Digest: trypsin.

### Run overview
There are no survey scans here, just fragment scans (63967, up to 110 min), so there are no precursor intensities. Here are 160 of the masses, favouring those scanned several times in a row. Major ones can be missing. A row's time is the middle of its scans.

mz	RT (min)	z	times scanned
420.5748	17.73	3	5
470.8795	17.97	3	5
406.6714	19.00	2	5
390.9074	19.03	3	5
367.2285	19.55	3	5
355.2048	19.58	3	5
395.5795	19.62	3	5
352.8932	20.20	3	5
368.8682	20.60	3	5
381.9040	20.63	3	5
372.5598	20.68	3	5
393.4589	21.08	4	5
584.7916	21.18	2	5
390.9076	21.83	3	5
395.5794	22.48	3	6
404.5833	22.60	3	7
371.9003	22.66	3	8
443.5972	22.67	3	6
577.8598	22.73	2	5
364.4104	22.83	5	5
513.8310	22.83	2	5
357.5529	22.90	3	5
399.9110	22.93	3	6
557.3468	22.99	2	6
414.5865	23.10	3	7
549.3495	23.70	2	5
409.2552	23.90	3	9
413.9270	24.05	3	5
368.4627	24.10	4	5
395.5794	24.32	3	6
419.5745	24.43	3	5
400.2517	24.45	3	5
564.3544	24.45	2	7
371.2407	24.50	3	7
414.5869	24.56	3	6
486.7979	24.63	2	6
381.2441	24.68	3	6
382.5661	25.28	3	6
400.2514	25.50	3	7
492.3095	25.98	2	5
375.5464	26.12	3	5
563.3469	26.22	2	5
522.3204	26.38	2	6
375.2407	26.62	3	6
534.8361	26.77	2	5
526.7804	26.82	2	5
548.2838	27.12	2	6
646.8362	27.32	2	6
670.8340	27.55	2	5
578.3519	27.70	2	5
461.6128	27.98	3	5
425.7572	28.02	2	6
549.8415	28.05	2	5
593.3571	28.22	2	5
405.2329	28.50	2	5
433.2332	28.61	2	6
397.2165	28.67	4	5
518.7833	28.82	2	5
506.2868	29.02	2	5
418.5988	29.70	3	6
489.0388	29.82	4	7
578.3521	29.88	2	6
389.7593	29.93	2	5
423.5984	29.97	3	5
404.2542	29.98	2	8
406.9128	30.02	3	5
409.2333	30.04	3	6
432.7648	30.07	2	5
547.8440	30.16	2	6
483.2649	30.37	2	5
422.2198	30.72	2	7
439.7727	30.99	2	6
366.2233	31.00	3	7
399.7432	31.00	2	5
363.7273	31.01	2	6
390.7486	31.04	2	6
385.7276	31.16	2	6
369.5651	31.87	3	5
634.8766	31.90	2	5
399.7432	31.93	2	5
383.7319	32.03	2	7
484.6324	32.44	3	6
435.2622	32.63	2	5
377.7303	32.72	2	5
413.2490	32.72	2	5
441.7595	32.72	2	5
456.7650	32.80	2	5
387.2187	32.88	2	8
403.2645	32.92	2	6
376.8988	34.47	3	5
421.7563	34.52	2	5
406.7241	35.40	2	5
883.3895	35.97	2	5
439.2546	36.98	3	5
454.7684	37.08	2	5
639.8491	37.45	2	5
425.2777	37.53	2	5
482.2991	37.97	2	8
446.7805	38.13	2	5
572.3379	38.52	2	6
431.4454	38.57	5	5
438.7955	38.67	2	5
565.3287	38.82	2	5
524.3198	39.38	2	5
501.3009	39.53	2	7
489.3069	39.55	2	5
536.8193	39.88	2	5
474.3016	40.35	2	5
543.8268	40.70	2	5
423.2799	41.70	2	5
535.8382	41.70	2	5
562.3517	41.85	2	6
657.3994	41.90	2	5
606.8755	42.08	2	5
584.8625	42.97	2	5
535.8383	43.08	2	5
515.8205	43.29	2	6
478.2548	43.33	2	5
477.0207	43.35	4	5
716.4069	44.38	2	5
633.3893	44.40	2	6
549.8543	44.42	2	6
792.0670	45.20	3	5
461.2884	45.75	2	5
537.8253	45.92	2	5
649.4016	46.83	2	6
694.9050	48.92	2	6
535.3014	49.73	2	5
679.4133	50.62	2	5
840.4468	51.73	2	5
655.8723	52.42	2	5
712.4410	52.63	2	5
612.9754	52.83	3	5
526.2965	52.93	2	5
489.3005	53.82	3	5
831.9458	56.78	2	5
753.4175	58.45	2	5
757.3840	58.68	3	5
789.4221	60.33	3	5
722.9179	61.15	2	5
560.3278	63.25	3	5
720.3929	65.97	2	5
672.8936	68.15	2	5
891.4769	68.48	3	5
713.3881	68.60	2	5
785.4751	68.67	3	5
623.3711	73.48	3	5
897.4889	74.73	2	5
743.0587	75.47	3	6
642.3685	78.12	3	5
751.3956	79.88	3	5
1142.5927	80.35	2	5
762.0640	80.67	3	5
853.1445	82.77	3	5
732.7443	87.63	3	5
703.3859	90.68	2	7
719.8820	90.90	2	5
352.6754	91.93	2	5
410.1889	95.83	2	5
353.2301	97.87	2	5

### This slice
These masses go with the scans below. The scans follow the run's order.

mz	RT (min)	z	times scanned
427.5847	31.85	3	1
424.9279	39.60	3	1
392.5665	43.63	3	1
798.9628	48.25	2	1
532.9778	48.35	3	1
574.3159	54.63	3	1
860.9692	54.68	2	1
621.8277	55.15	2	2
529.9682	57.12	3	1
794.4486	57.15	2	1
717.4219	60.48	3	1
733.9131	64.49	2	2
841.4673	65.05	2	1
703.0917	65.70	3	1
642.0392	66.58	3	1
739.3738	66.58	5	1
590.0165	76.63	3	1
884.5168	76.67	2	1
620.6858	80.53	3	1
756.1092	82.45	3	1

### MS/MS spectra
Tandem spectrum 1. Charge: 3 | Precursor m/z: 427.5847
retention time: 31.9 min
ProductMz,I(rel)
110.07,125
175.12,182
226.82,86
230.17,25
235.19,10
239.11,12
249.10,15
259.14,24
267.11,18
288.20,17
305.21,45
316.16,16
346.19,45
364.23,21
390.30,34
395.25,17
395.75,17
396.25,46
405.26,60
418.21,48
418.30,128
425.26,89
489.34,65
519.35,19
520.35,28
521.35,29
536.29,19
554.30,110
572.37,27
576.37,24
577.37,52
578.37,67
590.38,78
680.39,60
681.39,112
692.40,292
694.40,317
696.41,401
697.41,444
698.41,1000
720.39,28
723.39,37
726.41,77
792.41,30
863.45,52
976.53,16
Best match: [+304.2071]-LATHEHLR (prob. 99%)
Ion assignments: 110.07 -> immonium H | 175.12 -> y1 | 288.20 -> y2 | 305.21 -> tag ion | 346.19 -> y5²⁺ | 364.23 -> b4²⁺ | 390.30 -> a1 | 418.30 -> b1 | 425.26 -> y3 | 489.34 -> b2 | 536.29 -> y4-H2O | 554.30 -> y4 | 572.37 -> b3-H2O | 590.38 -> b3 | 792.41 -> y6 | 863.45 -> y7

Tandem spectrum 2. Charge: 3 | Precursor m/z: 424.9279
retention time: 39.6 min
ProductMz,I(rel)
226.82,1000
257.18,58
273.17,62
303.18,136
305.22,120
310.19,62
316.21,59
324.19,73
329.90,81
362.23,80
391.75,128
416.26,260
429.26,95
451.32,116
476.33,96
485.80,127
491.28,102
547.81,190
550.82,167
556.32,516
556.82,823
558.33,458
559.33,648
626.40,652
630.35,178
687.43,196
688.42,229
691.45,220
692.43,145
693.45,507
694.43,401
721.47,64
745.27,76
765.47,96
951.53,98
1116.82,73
Best match: [+304.2071]-GERPLLAGR (prob. 98%)
Ion assignments: 303.18 -> y3 | 305.22 -> tag ion | 324.19 -> b3²⁺ | 362.23 -> b1 | 391.75 -> y7²⁺ | 416.26 -> y4 | 429.26 -> b5²⁺ | 485.80 -> b6²⁺ | 491.28 -> b2 | 626.40 -> y6 | 630.35 -> b3-NH3 | 765.47 -> y7-NH3

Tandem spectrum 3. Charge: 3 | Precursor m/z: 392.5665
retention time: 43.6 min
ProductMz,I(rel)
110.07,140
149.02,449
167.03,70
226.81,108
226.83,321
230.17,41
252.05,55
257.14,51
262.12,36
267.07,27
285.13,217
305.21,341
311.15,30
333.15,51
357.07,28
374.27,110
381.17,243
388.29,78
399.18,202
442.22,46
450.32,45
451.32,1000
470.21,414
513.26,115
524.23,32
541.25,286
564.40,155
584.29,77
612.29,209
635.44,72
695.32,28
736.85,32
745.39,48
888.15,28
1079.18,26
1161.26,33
Best match: HFNAAALK[+304.2071] (prob. 99%)
Ion assignments: 110.07 -> immonium H | 257.14 -> a2 | 262.12 -> internal-FN | 285.13 -> b2 | 305.21 -> tag ion | 333.15 -> internal-FNA | 381.17 -> b3-H2O | 399.18 -> b3 | 442.22 -> a4 | 451.32 -> y1 | 470.21 -> b4 | 513.26 -> a5 | 524.23 -> b5-NH3 | 541.25 -> b5 | 564.40 -> y2 | 584.29 -> a6 | 612.29 -> b6 | 635.44 -> y3

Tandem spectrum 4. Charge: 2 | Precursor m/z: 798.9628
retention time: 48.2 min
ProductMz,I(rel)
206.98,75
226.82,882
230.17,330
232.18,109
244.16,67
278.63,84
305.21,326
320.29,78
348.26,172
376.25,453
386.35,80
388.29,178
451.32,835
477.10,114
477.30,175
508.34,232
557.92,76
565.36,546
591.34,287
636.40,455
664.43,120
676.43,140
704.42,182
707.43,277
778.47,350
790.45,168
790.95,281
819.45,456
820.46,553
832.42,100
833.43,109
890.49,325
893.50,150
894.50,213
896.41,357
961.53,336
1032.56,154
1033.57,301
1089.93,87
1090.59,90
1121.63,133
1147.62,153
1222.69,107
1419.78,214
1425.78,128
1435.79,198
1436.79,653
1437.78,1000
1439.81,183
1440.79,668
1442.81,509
Best match: [+304.2071]-ATNLDAAAGGK[+304.2071] (prob. 99%)
Ion assignments: 305.21 -> tag ion | 348.26 -> a1 | 376.25 -> b1 | 451.32 -> y1 | 477.30 -> b2 | 508.34 -> y2 | 565.36 -> y3 | 591.34 -> b3 | 636.40 -> y4 | 676.43 -> a4 | 704.42 -> b4 | 707.43 -> y5 | 778.47 -> y6 | 790.45 -> prec-NH3²⁺ | 790.95 -> prec-NH3²⁺ iso1 | 819.45 -> b5 | 890.49 -> b6 | 893.50 -> y7 | 961.53 -> b7 | 1032.56 -> b8

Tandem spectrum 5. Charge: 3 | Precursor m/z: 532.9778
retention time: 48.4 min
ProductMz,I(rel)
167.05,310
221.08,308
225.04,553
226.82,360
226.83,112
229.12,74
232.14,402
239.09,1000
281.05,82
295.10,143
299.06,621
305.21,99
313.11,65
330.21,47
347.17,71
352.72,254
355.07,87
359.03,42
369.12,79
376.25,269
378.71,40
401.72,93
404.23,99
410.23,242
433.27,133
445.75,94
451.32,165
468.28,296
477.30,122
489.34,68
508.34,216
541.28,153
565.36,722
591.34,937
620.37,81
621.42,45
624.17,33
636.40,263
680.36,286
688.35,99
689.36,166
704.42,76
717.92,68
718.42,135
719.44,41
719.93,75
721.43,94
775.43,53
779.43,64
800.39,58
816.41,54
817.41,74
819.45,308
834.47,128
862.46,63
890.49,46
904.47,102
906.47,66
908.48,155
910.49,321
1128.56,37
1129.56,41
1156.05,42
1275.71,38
Same neutral mass as scan 4, in a different charge state and at about the same time. Recurring here: scan 4's b3, b4, b5, b6, y1, y2, y3 and y4.
Best match: [+304.2071]-ATNLDAAAGGK[+304.2071] (prob. 99%)
Ion assignments: 305.21 -> tag ion | 376.25 -> b1 | 451.32 -> y1 | 477.30 -> b2 | 508.34 -> y2 | 565.36 -> y3 | 591.34 -> b3 | 636.40 -> y4 | 704.42 -> b4 | 819.45 -> b5 | 890.49 -> b6
Another precursor seems to contribute: [+304.2071]-YPDVQFHQTR [z=3] - 404.23 -> y3 | 541.28 -> y4 | 680.36 -> b3 | 688.35 -> y5 | 816.41 -> y6

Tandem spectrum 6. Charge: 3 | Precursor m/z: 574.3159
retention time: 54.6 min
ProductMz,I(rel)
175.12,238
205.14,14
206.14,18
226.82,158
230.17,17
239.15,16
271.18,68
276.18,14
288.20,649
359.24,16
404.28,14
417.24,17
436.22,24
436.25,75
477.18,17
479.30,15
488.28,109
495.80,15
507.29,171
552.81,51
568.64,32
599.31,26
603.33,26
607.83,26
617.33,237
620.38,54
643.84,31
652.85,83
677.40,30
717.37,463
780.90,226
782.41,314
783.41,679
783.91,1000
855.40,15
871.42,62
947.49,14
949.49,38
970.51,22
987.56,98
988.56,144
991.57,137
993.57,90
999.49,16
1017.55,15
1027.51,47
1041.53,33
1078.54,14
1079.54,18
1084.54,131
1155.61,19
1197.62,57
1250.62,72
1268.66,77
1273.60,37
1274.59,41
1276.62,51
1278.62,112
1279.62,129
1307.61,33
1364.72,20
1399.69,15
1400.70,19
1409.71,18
Best match: [+304.2071]-MALGGVRDEAEIR (prob. 99%)
Ion assignments: 175.12 -> y1 | 271.18 -> y2-NH3 | 288.20 -> y2 | 417.24 -> y3 | 436.22 -> y7-NH3²⁺ | 436.25 -> b1 | 479.30 -> a2 | 488.28 -> y4 | 507.29 -> b2 | 552.81 -> b8²⁺ | 568.64 -> prec-NH3³⁺ | 599.31 -> y5-H2O | 607.83 -> y11²⁺ | 617.33 -> y5 | 620.38 -> b3 | 643.84 -> b10-H2O²⁺ | 652.85 -> b10²⁺ | 677.40 -> b4 | 717.37 -> b11²⁺ | 871.42 -> y7-NH3 | 1027.51 -> y9-NH3 | 1084.54 -> y10-NH3 | 1197.62 -> y11-NH3 | 1268.66 -> y12-NH3

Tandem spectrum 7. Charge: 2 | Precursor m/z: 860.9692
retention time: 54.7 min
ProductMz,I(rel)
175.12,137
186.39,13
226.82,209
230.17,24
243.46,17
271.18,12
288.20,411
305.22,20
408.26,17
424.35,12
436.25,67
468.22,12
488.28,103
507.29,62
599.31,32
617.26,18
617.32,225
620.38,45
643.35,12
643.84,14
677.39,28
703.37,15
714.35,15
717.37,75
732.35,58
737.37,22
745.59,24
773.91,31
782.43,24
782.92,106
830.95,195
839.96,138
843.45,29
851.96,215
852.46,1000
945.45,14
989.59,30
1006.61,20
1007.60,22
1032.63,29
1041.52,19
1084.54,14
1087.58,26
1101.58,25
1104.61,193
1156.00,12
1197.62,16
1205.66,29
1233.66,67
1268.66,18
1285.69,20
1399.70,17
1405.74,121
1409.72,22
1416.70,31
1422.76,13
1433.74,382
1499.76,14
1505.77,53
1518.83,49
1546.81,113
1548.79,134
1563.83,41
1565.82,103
Same neutral mass as scan 6, in a different charge state and at about the same time. Recurring here: that scan's b2, b3, b4, b11²⁺, y1, y2, y4 and y5.
Best match: [+304.2071]-MALGGVRDEAEIR (prob. 99%)
Ion assignments: 175.12 -> y1 | 271.18 -> y2-NH3 | 288.20 -> y2 | 305.22 -> tag ion | 408.26 -> a1 | 436.25 -> b1 | 488.28 -> y4 | 507.29 -> b2 | 599.31 -> y5-H2O | 617.32 -> y5 | 620.38 -> b3 | 643.35 -> y12²⁺ | 643.84 -> b10-H2O²⁺ | 677.39 -> b4 | 714.35 -> y6-H2O | 717.37 -> b11²⁺ | 732.35 -> y6 | 773.91 -> b12²⁺ | 851.96 -> prec-H2O²⁺ | 852.46 -> prec-NH3²⁺ | 989.59 -> b7 | 1084.54 -> y10-NH3 | 1087.58 -> b8-NH3 | 1104.61 -> b8 | 1197.62 -> y11-NH3 | 1205.66 -> a9 | 1233.66 -> b9 | 1268.66 -> y12-NH3 | 1285.69 -> y12 | 1405.74 -> a11 | 1416.70 -> b11-NH3 | 1433.74 -> b11 | 1518.83 -> a12 | 1546.81 -> b12

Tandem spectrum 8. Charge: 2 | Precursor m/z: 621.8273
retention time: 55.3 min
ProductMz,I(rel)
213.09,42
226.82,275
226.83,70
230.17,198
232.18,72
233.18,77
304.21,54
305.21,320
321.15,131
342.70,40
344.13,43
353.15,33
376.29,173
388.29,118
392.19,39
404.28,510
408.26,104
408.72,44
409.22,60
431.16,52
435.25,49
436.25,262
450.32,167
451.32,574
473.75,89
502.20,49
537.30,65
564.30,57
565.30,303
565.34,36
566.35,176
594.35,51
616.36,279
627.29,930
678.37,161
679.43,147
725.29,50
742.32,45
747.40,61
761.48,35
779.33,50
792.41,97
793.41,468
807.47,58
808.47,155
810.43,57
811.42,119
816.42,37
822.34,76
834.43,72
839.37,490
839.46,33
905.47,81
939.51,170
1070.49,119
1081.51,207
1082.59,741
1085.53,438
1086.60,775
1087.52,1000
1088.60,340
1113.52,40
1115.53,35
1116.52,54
Best match: [+304.2071]-VPDMSAYR (prob. 99%)
Ion assignments: 305.21 -> tag ion | 321.15 -> y2-NH3 | 344.13 -> internal-PDM | 376.29 -> a1 | 392.19 -> y3-NH3 | 404.28 -> b1 | 409.22 -> y3 | 431.16 -> internal-PDMS | 502.20 -> internal-PDMSA | 616.36 -> b3 | 627.29 -> y5 | 725.29 -> y6-NH3 | 742.32 -> y6 | 747.40 -> b4 | 816.42 -> b5-H2O | 822.34 -> y7-NH3 | 834.43 -> b5 | 839.37 -> y7 | 905.47 -> b6

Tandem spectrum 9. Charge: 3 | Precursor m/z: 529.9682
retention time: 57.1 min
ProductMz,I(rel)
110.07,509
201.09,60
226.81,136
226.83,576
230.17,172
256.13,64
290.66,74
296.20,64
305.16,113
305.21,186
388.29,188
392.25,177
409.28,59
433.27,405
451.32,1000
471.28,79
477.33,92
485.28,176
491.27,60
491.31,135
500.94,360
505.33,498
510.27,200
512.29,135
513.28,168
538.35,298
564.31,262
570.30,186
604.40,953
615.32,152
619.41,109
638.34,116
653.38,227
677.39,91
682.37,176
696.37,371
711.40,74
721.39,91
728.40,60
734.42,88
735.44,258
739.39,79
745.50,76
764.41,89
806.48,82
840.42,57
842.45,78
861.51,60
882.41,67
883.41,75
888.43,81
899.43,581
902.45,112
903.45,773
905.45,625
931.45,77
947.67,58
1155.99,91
Best match: [+304.2071]-SIVMAEDSK[+304.2071] (prob. 99%)
Ion assignments: 305.21 -> tag ion | 392.25 -> b1 | 451.32 -> y1 | 477.33 -> a2 | 505.33 -> b2 | 538.35 -> y2 | 604.40 -> b3 | 653.38 -> y3 | 735.44 -> b4 | 764.41 -> y4-H2O | 806.48 -> b5

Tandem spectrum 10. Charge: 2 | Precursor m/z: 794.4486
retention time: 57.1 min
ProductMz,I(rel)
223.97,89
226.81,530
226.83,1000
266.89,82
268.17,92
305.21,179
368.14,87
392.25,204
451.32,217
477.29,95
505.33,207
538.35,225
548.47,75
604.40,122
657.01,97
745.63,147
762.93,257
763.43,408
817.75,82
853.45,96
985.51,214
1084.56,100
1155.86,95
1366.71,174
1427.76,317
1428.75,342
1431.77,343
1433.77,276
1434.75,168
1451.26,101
Same neutral mass as scan 9, at another charge and at about the same time. Shared peaks include scan 9's b1, b2, b3, y1 and y2.
Best match: [+304.2071]-SIVMAEDSK[+304.2071] (prob. 99%)
Ion assignments: 305.21 -> tag ion | 392.25 -> b1 | 451.32 -> y1 | 505.33 -> b2 | 538.35 -> y2 | 604.40 -> b3 | 853.45 -> y5

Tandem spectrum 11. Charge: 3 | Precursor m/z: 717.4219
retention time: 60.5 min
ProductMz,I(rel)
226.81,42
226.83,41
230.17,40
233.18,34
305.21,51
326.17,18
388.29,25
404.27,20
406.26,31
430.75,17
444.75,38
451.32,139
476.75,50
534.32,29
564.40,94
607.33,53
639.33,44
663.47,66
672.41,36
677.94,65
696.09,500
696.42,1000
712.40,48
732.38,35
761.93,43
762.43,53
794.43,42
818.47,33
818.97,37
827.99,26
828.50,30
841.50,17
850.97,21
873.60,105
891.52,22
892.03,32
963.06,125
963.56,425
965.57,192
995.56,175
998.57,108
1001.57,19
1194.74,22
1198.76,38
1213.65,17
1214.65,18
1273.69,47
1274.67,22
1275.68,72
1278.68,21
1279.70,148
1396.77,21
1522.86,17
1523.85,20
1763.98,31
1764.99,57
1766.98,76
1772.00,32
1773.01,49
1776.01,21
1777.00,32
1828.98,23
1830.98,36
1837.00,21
Best match: [+304.2071]-TGAM[+15.9949]DRPVEPIVIK[+304.2071] (prob. 90%)
Ion assignments: 305.21 -> tag ion | 406.26 -> b1 | 451.32 -> y1 | 476.75 -> b6²⁺ | 534.32 -> b3 | 564.40 -> y2 | 639.33 -> b9²⁺ | 663.47 -> y3 | 677.94 -> y9²⁺ | 696.09 -> prec-CH4SO³⁺ | 696.42 -> prec-CH4SO³⁺ iso1 | 732.38 -> b5-CH4SO | 873.60 -> y5 | 1198.76 -> y8 | 1213.65 -> b9-CH4SO | 1214.65 -> b9-CH4SO iso1 | 1522.86 -> b12-CH4SO | 1523.85 -> b12-CH4SO iso1

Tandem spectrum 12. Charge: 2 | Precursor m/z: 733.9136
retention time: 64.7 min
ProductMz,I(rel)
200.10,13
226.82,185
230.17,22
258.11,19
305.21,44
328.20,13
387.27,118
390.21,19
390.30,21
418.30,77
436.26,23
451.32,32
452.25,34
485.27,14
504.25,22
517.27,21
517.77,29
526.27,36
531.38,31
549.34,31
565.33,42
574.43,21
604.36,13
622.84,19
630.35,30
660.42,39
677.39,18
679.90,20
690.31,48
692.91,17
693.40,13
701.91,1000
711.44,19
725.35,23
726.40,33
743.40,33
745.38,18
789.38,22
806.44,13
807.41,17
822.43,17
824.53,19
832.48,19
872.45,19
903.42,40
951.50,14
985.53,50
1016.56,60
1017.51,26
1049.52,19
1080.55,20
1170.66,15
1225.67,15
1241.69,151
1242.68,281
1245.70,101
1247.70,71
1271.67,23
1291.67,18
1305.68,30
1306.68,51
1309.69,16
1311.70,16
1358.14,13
Best match: [+304.2071]-LIESM[+15.9949]ADLVR (prob. 90%)
Ion assignments: 305.21 -> tag ion | 387.27 -> y3 | 390.30 -> a1 | 418.30 -> b1 | 485.27 -> y4-NH3 | 531.38 -> b2 | 660.42 -> b3 | 701.91 -> prec-CH4SO²⁺ | 743.40 -> y7-CH4SO | 789.38 -> y7-H2O | 872.45 -> y8-CH4SO | 985.53 -> y9-CH4SO | 1016.56 -> b7-CH4SO | 1080.55 -> b7
Another precursor seems to contribute: [+304.2071]-M[+15.9949]IQEQTMLNVADNSGAR [z=3] - 390.21 -> y4 | 504.25 -> y5 | 565.33 -> b2 | 690.31 -> y7 | 822.43 -> b4 | 903.42 -> y9

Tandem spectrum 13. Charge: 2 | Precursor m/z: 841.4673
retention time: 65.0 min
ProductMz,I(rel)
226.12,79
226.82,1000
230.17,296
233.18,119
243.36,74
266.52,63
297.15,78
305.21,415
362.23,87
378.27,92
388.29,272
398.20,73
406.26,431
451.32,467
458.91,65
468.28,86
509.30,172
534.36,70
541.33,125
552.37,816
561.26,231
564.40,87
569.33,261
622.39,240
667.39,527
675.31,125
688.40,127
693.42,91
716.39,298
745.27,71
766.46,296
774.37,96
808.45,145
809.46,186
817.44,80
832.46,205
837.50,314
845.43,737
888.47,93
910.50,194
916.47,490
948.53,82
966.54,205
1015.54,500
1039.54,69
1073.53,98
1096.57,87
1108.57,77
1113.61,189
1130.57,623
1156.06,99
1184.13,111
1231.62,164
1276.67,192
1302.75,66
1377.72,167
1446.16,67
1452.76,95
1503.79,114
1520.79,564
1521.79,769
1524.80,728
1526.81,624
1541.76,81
Best match: [+304.2071]-TYFEAVDTK[+304.2071] (prob. 99%)
Ion assignments: 305.21 -> tag ion | 378.27 -> a1 | 406.26 -> b1 | 451.32 -> y1 | 534.36 -> y2-H2O | 541.33 -> a2 | 552.37 -> y2 | 569.33 -> b2 | 667.39 -> y3 | 688.40 -> a3 | 716.39 -> b3 | 766.46 -> y4 | 817.44 -> a4 | 832.46 -> prec-H2O²⁺ | 837.50 -> y5 | 845.43 -> b4 | 916.47 -> b5 | 948.53 -> y6-H2O | 966.54 -> y6 | 1015.54 -> b6 | 1113.61 -> y7 | 1130.57 -> b7 | 1231.62 -> b8 | 1276.67 -> y8
Another precursor seems to contribute: [+304.2071]-GFIADTEGYQK[+304.2071]PAGATAQVAVNPSSDR [z=4] - 509.30 -> b2 | 561.26 -> y5 | 622.39 -> b3 | 675.31 -> y6 | 693.42 -> b4 | 774.37 -> y7 | 808.45 -> b5

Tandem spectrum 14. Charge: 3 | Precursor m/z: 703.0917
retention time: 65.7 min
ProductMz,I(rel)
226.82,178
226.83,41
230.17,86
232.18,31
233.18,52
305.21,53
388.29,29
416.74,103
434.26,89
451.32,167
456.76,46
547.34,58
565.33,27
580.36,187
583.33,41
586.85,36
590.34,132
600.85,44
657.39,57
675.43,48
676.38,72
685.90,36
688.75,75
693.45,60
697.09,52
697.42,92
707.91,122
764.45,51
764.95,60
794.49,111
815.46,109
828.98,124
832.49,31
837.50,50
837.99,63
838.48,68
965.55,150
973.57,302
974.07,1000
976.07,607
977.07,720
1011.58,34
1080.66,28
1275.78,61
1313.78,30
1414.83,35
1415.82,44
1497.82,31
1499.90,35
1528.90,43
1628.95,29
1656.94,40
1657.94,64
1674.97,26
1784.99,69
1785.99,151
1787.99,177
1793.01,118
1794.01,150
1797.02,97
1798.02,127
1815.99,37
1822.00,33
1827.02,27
Best match: [+304.2071]-EIERPVTALTIEK[+304.2071] (prob. 99%)
Ion assignments: 305.21 -> tag ion | 416.74 -> b4²⁺ | 434.26 -> b1 | 451.32 -> y1 | 456.76 -> b5-NH3²⁺ | 547.34 -> b2 | 565.33 -> b7²⁺ | 580.36 -> y2 | 600.85 -> b8²⁺ | 657.39 -> b9²⁺ | 675.43 -> y3-H2O | 676.38 -> b3 | 693.45 -> y3 | 697.09 -> prec-H2O³⁺ | 697.42 -> prec-H2O³⁺ iso1 | 707.91 -> b10²⁺ | 764.45 -> b11²⁺ | 764.95 -> b11²⁺ iso1 | 794.49 -> y4 | 815.46 -> b4-NH3 | 828.98 -> b12²⁺ | 832.49 -> b4 | 837.50 -> y12²⁺ | 1011.58 -> b6-NH3 | 1275.78 -> y9 | 1313.78 -> b9 | 1414.83 -> b10 | 1628.95 -> a12 | 1656.94 -> b12 | 1657.94 -> b12 iso1

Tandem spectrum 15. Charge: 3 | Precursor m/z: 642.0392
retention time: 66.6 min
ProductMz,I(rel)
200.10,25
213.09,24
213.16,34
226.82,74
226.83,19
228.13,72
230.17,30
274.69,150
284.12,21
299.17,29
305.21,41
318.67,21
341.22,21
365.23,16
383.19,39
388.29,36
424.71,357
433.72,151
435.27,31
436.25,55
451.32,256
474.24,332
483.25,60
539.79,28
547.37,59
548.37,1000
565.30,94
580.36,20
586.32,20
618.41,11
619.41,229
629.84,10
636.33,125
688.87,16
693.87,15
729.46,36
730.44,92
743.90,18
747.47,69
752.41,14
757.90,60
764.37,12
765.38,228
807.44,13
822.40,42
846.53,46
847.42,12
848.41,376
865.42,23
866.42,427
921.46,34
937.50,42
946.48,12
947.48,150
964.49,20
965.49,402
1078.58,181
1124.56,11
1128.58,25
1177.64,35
Best match: [+304.2071]-MEAETVIVQAPK[+304.2071] (prob. 99%)
Ion assignments: 200.10 -> internal-QA | 213.16 -> internal-VI | 228.13 -> internal-VQ | 274.69 -> y2²⁺ | 299.17 -> internal-VQA | 305.21 -> tag ion | 341.22 -> internal-IVQ | 436.25 -> b1 | 451.32 -> y1 | 548.37 -> y2 | 565.30 -> b2 | 619.41 -> y3 | 636.33 -> b3 | 729.46 -> y4-H2O | 730.44 -> y4-NH3 | 747.47 -> y4 | 765.38 -> b4 | 846.53 -> y5 | 848.41 -> b5-H2O | 866.42 -> b5 | 937.50 -> a6 | 947.48 -> b6-H2O | 965.49 -> b6 | 1078.58 -> b7 | 1177.64 -> b8

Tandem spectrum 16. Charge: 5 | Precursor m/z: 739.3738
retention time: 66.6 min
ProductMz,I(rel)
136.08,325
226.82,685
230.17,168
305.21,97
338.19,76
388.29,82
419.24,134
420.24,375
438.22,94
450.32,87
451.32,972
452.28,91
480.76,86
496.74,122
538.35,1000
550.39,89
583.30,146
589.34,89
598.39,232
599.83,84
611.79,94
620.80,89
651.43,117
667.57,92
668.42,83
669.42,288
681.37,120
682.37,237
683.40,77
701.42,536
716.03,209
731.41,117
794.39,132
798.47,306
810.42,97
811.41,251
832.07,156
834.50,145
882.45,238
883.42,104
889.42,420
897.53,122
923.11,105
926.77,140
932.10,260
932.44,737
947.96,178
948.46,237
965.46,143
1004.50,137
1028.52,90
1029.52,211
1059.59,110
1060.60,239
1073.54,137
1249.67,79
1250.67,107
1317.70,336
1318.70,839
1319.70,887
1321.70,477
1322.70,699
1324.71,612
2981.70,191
Best match: [+304.2071]-FHN[+0.9840]GNLPLHENGMQIHAYNGDEVVYSK[+304.2071] (prob. 75%); [+304.2071]-FHNGN[+0.9840]LPLHENGMQIHAYNGDEVVYSK[+304.2071] (prob. 10%)
These differ only in where the modification sits.
Ion assignments, assuming the first: 136.08 -> immonium Y | 305.21 -> tag ion | 438.22 -> b5²⁺ | 451.32 -> y1 | 452.28 -> b1 | 538.35 -> y2 | 589.34 -> b2 | 599.83 -> b8²⁺ | 683.40 -> y3-H2O | 701.42 -> y3 | 932.10 -> b22³⁺ | 932.44 -> b22³⁺ iso1 | 947.96 -> b14²⁺ | 948.46 -> b14²⁺ iso1 | 1004.50 -> b15²⁺ | 1029.52 -> y15²⁺ | 1317.70 -> b9-H2O | 1318.70 -> b9-NH3 | 1319.70 -> b9-NH3 iso1

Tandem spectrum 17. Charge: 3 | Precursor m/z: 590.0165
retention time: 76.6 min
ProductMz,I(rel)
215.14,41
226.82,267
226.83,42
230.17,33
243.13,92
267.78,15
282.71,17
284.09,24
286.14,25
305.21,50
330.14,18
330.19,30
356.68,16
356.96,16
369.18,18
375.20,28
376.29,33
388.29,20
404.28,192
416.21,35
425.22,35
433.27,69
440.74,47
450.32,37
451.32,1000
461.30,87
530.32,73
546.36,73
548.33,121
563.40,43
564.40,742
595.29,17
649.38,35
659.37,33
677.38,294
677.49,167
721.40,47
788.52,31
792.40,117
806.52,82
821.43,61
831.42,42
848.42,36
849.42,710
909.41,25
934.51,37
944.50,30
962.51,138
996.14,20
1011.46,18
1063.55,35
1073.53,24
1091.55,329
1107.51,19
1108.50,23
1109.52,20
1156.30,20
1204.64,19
Best match: [+304.2071]-VGSEN[+0.9840]GLELLK[+304.2071] (prob. 99%)
Ion assignments: 215.14 -> internal-LE-CO | 243.13 -> internal-LE | 282.71 -> y2²⁺ | 286.14 -> internal-N[+0.9840]GL | 305.21 -> tag ion | 376.29 -> a1 | 404.28 -> b1 | 451.32 -> y1 | 461.30 -> b2 | 530.32 -> b3-H2O | 548.33 -> b3 | 564.40 -> y2 | 649.38 -> a4 | 659.37 -> b4-H2O | 677.38 -> b4 | 677.49 -> y3 | 788.52 -> y4-H2O | 792.40 -> b5 | 806.52 -> y4 | 821.43 -> a6 | 831.42 -> b6-H2O | 849.42 -> b6 | 934.51 -> a7 | 944.50 -> b7-H2O | 962.51 -> b7 | 1063.55 -> a8 | 1073.53 -> b8-H2O | 1091.55 -> b8 | 1204.64 -> b9

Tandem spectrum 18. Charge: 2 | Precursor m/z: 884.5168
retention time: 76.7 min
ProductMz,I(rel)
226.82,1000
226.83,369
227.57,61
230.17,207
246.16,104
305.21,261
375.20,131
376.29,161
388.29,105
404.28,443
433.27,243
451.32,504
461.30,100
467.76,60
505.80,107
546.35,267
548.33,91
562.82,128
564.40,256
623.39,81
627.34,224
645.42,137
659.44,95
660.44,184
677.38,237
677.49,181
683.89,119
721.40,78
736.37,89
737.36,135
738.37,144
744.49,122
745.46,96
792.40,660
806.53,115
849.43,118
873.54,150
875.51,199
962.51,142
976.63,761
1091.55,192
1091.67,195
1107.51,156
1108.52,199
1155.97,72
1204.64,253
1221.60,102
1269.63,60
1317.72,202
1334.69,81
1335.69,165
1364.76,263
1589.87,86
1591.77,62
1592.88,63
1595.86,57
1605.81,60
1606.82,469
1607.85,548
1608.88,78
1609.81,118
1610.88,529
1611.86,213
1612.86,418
Same neutral mass as scan 17, at another charge and at about the same time. Shared peaks include that scan's b6, b7, b8, b9, y1, y2, y3 and y4.
Best match: [+304.2071]-VGSEN[+0.9840]GLELLK[+304.2071] (prob. 99%)
Ion assignments: 305.21 -> tag ion | 376.29 -> a1 | 404.28 -> b1 | 451.32 -> y1 | 461.30 -> b2 | 548.33 -> b3 | 564.40 -> y2 | 677.38 -> b4 | 677.49 -> y3 | 792.40 -> b5 | 806.53 -> y4 | 849.43 -> b6 | 875.51 -> prec-H2O²⁺ | 962.51 -> b7 | 976.63 -> y6 | 1091.55 -> b8 | 1091.67 -> y7 | 1204.64 -> b9 | 1317.72 -> b10 | 1364.76 -> y10

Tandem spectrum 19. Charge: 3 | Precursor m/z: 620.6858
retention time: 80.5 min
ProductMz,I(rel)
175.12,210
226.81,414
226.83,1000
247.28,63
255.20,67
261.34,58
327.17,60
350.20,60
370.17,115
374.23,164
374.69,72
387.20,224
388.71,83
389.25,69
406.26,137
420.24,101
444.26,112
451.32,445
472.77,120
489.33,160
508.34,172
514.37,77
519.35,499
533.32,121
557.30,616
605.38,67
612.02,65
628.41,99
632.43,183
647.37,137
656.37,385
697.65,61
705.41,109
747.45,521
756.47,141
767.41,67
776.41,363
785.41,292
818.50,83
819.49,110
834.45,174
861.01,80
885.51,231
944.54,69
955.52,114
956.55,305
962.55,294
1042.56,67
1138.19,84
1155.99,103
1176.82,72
Best match: [+304.2071]-TLIDASGLEVGLPDR (prob. 99%)
Ion assignments: 175.12 -> y1 | 370.17 -> y3-NH3 | 387.20 -> y3 | 406.26 -> b1 | 519.35 -> b2 | 557.30 -> y5 | 632.43 -> b3 | 656.37 -> y6 | 747.45 -> b4 | 767.41 -> y7-H2O | 785.41 -> y7 | 818.50 -> b5 | 944.54 -> b7-H2O | 955.52 -> y9 | 962.55 -> b7 | 1042.56 -> y10

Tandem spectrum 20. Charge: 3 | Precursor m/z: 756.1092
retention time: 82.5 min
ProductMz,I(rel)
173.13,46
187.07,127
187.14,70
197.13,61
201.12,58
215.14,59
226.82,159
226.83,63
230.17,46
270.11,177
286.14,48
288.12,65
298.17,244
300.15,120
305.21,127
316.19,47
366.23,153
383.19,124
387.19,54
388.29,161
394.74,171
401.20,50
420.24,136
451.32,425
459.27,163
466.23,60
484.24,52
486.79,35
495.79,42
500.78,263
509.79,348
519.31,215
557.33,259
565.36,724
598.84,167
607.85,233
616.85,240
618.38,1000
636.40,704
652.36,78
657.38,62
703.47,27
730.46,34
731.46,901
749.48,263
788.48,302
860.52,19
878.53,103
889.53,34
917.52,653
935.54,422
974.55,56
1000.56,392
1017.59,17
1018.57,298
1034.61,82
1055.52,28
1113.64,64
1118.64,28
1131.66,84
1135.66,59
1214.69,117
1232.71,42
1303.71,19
Best match: [+304.2071]-DVVIGETITVGELANK[+304.2071] (prob. 99%)
Ion assignments: 173.13 -> internal-TV-CO | 187.07 -> internal-GE | 187.14 -> internal-TI-CO | 197.13 -> internal-TI-H2O | 201.12 -> internal-TV | 215.14 -> internal-TI | 270.11 -> internal-GET-H2O | 286.14 -> internal-VGE | 288.12 -> internal-GET | 298.17 -> internal-TIT-H2O | 300.15 -> internal-IGE | 305.21 -> tag ion | 316.19 -> internal-TIT | 387.19 -> internal-TVGE | 401.20 -> internal-IGET | 420.24 -> b1 | 451.32 -> y1 | 519.31 -> b2 | 565.36 -> y2 | 618.38 -> b3 | 636.40 -> y3 | 703.47 -> a4 | 731.46 -> b4 | 749.48 -> y4 | 788.48 -> b5 | 860.52 -> y5-H2O | 878.53 -> y5 | 889.53 -> a6 | 917.52 -> b6 | 935.54 -> y6 | 1000.56 -> b7-H2O | 1017.59 -> y7-NH3 | 1018.57 -> b7 | 1034.61 -> y7 | 1113.64 -> b8-H2O | 1118.64 -> y8-NH3 | 1131.66 -> b8 | 1135.66 -> y8 | 1214.69 -> b9-H2O | 1232.71 -> b9

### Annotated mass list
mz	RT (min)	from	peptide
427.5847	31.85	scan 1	[+304.2071]-LATHEHLR
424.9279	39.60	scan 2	[+304.2071]-GERPLLAGR
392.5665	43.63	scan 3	HFNAAALK[+304.2071]
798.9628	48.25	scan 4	[+304.2071]-ATNLDAAAGGK[+304.2071]
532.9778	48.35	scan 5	[+304.2071]-ATNLDAAAGGK[+304.2071]
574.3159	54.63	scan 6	[+304.2071]-MALGGVRDEAEIR
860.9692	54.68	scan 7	[+304.2071]-MALGGVRDEAEIR
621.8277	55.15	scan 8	[+304.2071]-VPDMSAYR
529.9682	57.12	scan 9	[+304.2071]-SIVMAEDSK[+304.2071]
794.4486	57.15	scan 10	[+304.2071]-SIVMAEDSK[+304.2071]
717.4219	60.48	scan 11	[+304.2071]-TGAM[+15.9949]DRPVEPIVIK[+304.2071]
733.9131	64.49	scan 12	[+304.2071]-LIESM[+15.9949]ADLVR
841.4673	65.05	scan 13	[+304.2071]-TYFEAVDTK[+304.2071]
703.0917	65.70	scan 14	[+304.2071]-EIERPVTALTIEK[+304.2071]
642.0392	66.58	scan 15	[+304.2071]-MEAETVIVQAPK[+304.2071]
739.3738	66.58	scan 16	[+304.2071]-FHN[+0.9840]GNLPLHENGMQIHAYNGDEVVYSK[+304.2071] (site uncertain)
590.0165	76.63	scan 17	[+304.2071]-VGSEN[+0.9840]GLELLK[+304.2071]
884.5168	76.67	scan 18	[+304.2071]-VGSEN[+0.9840]GLELLK[+304.2071]
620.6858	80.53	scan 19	[+304.2071]-TLIDASGLEVGLPDR
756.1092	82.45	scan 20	[+304.2071]-DVVIGETITVGELANK[+304.2071]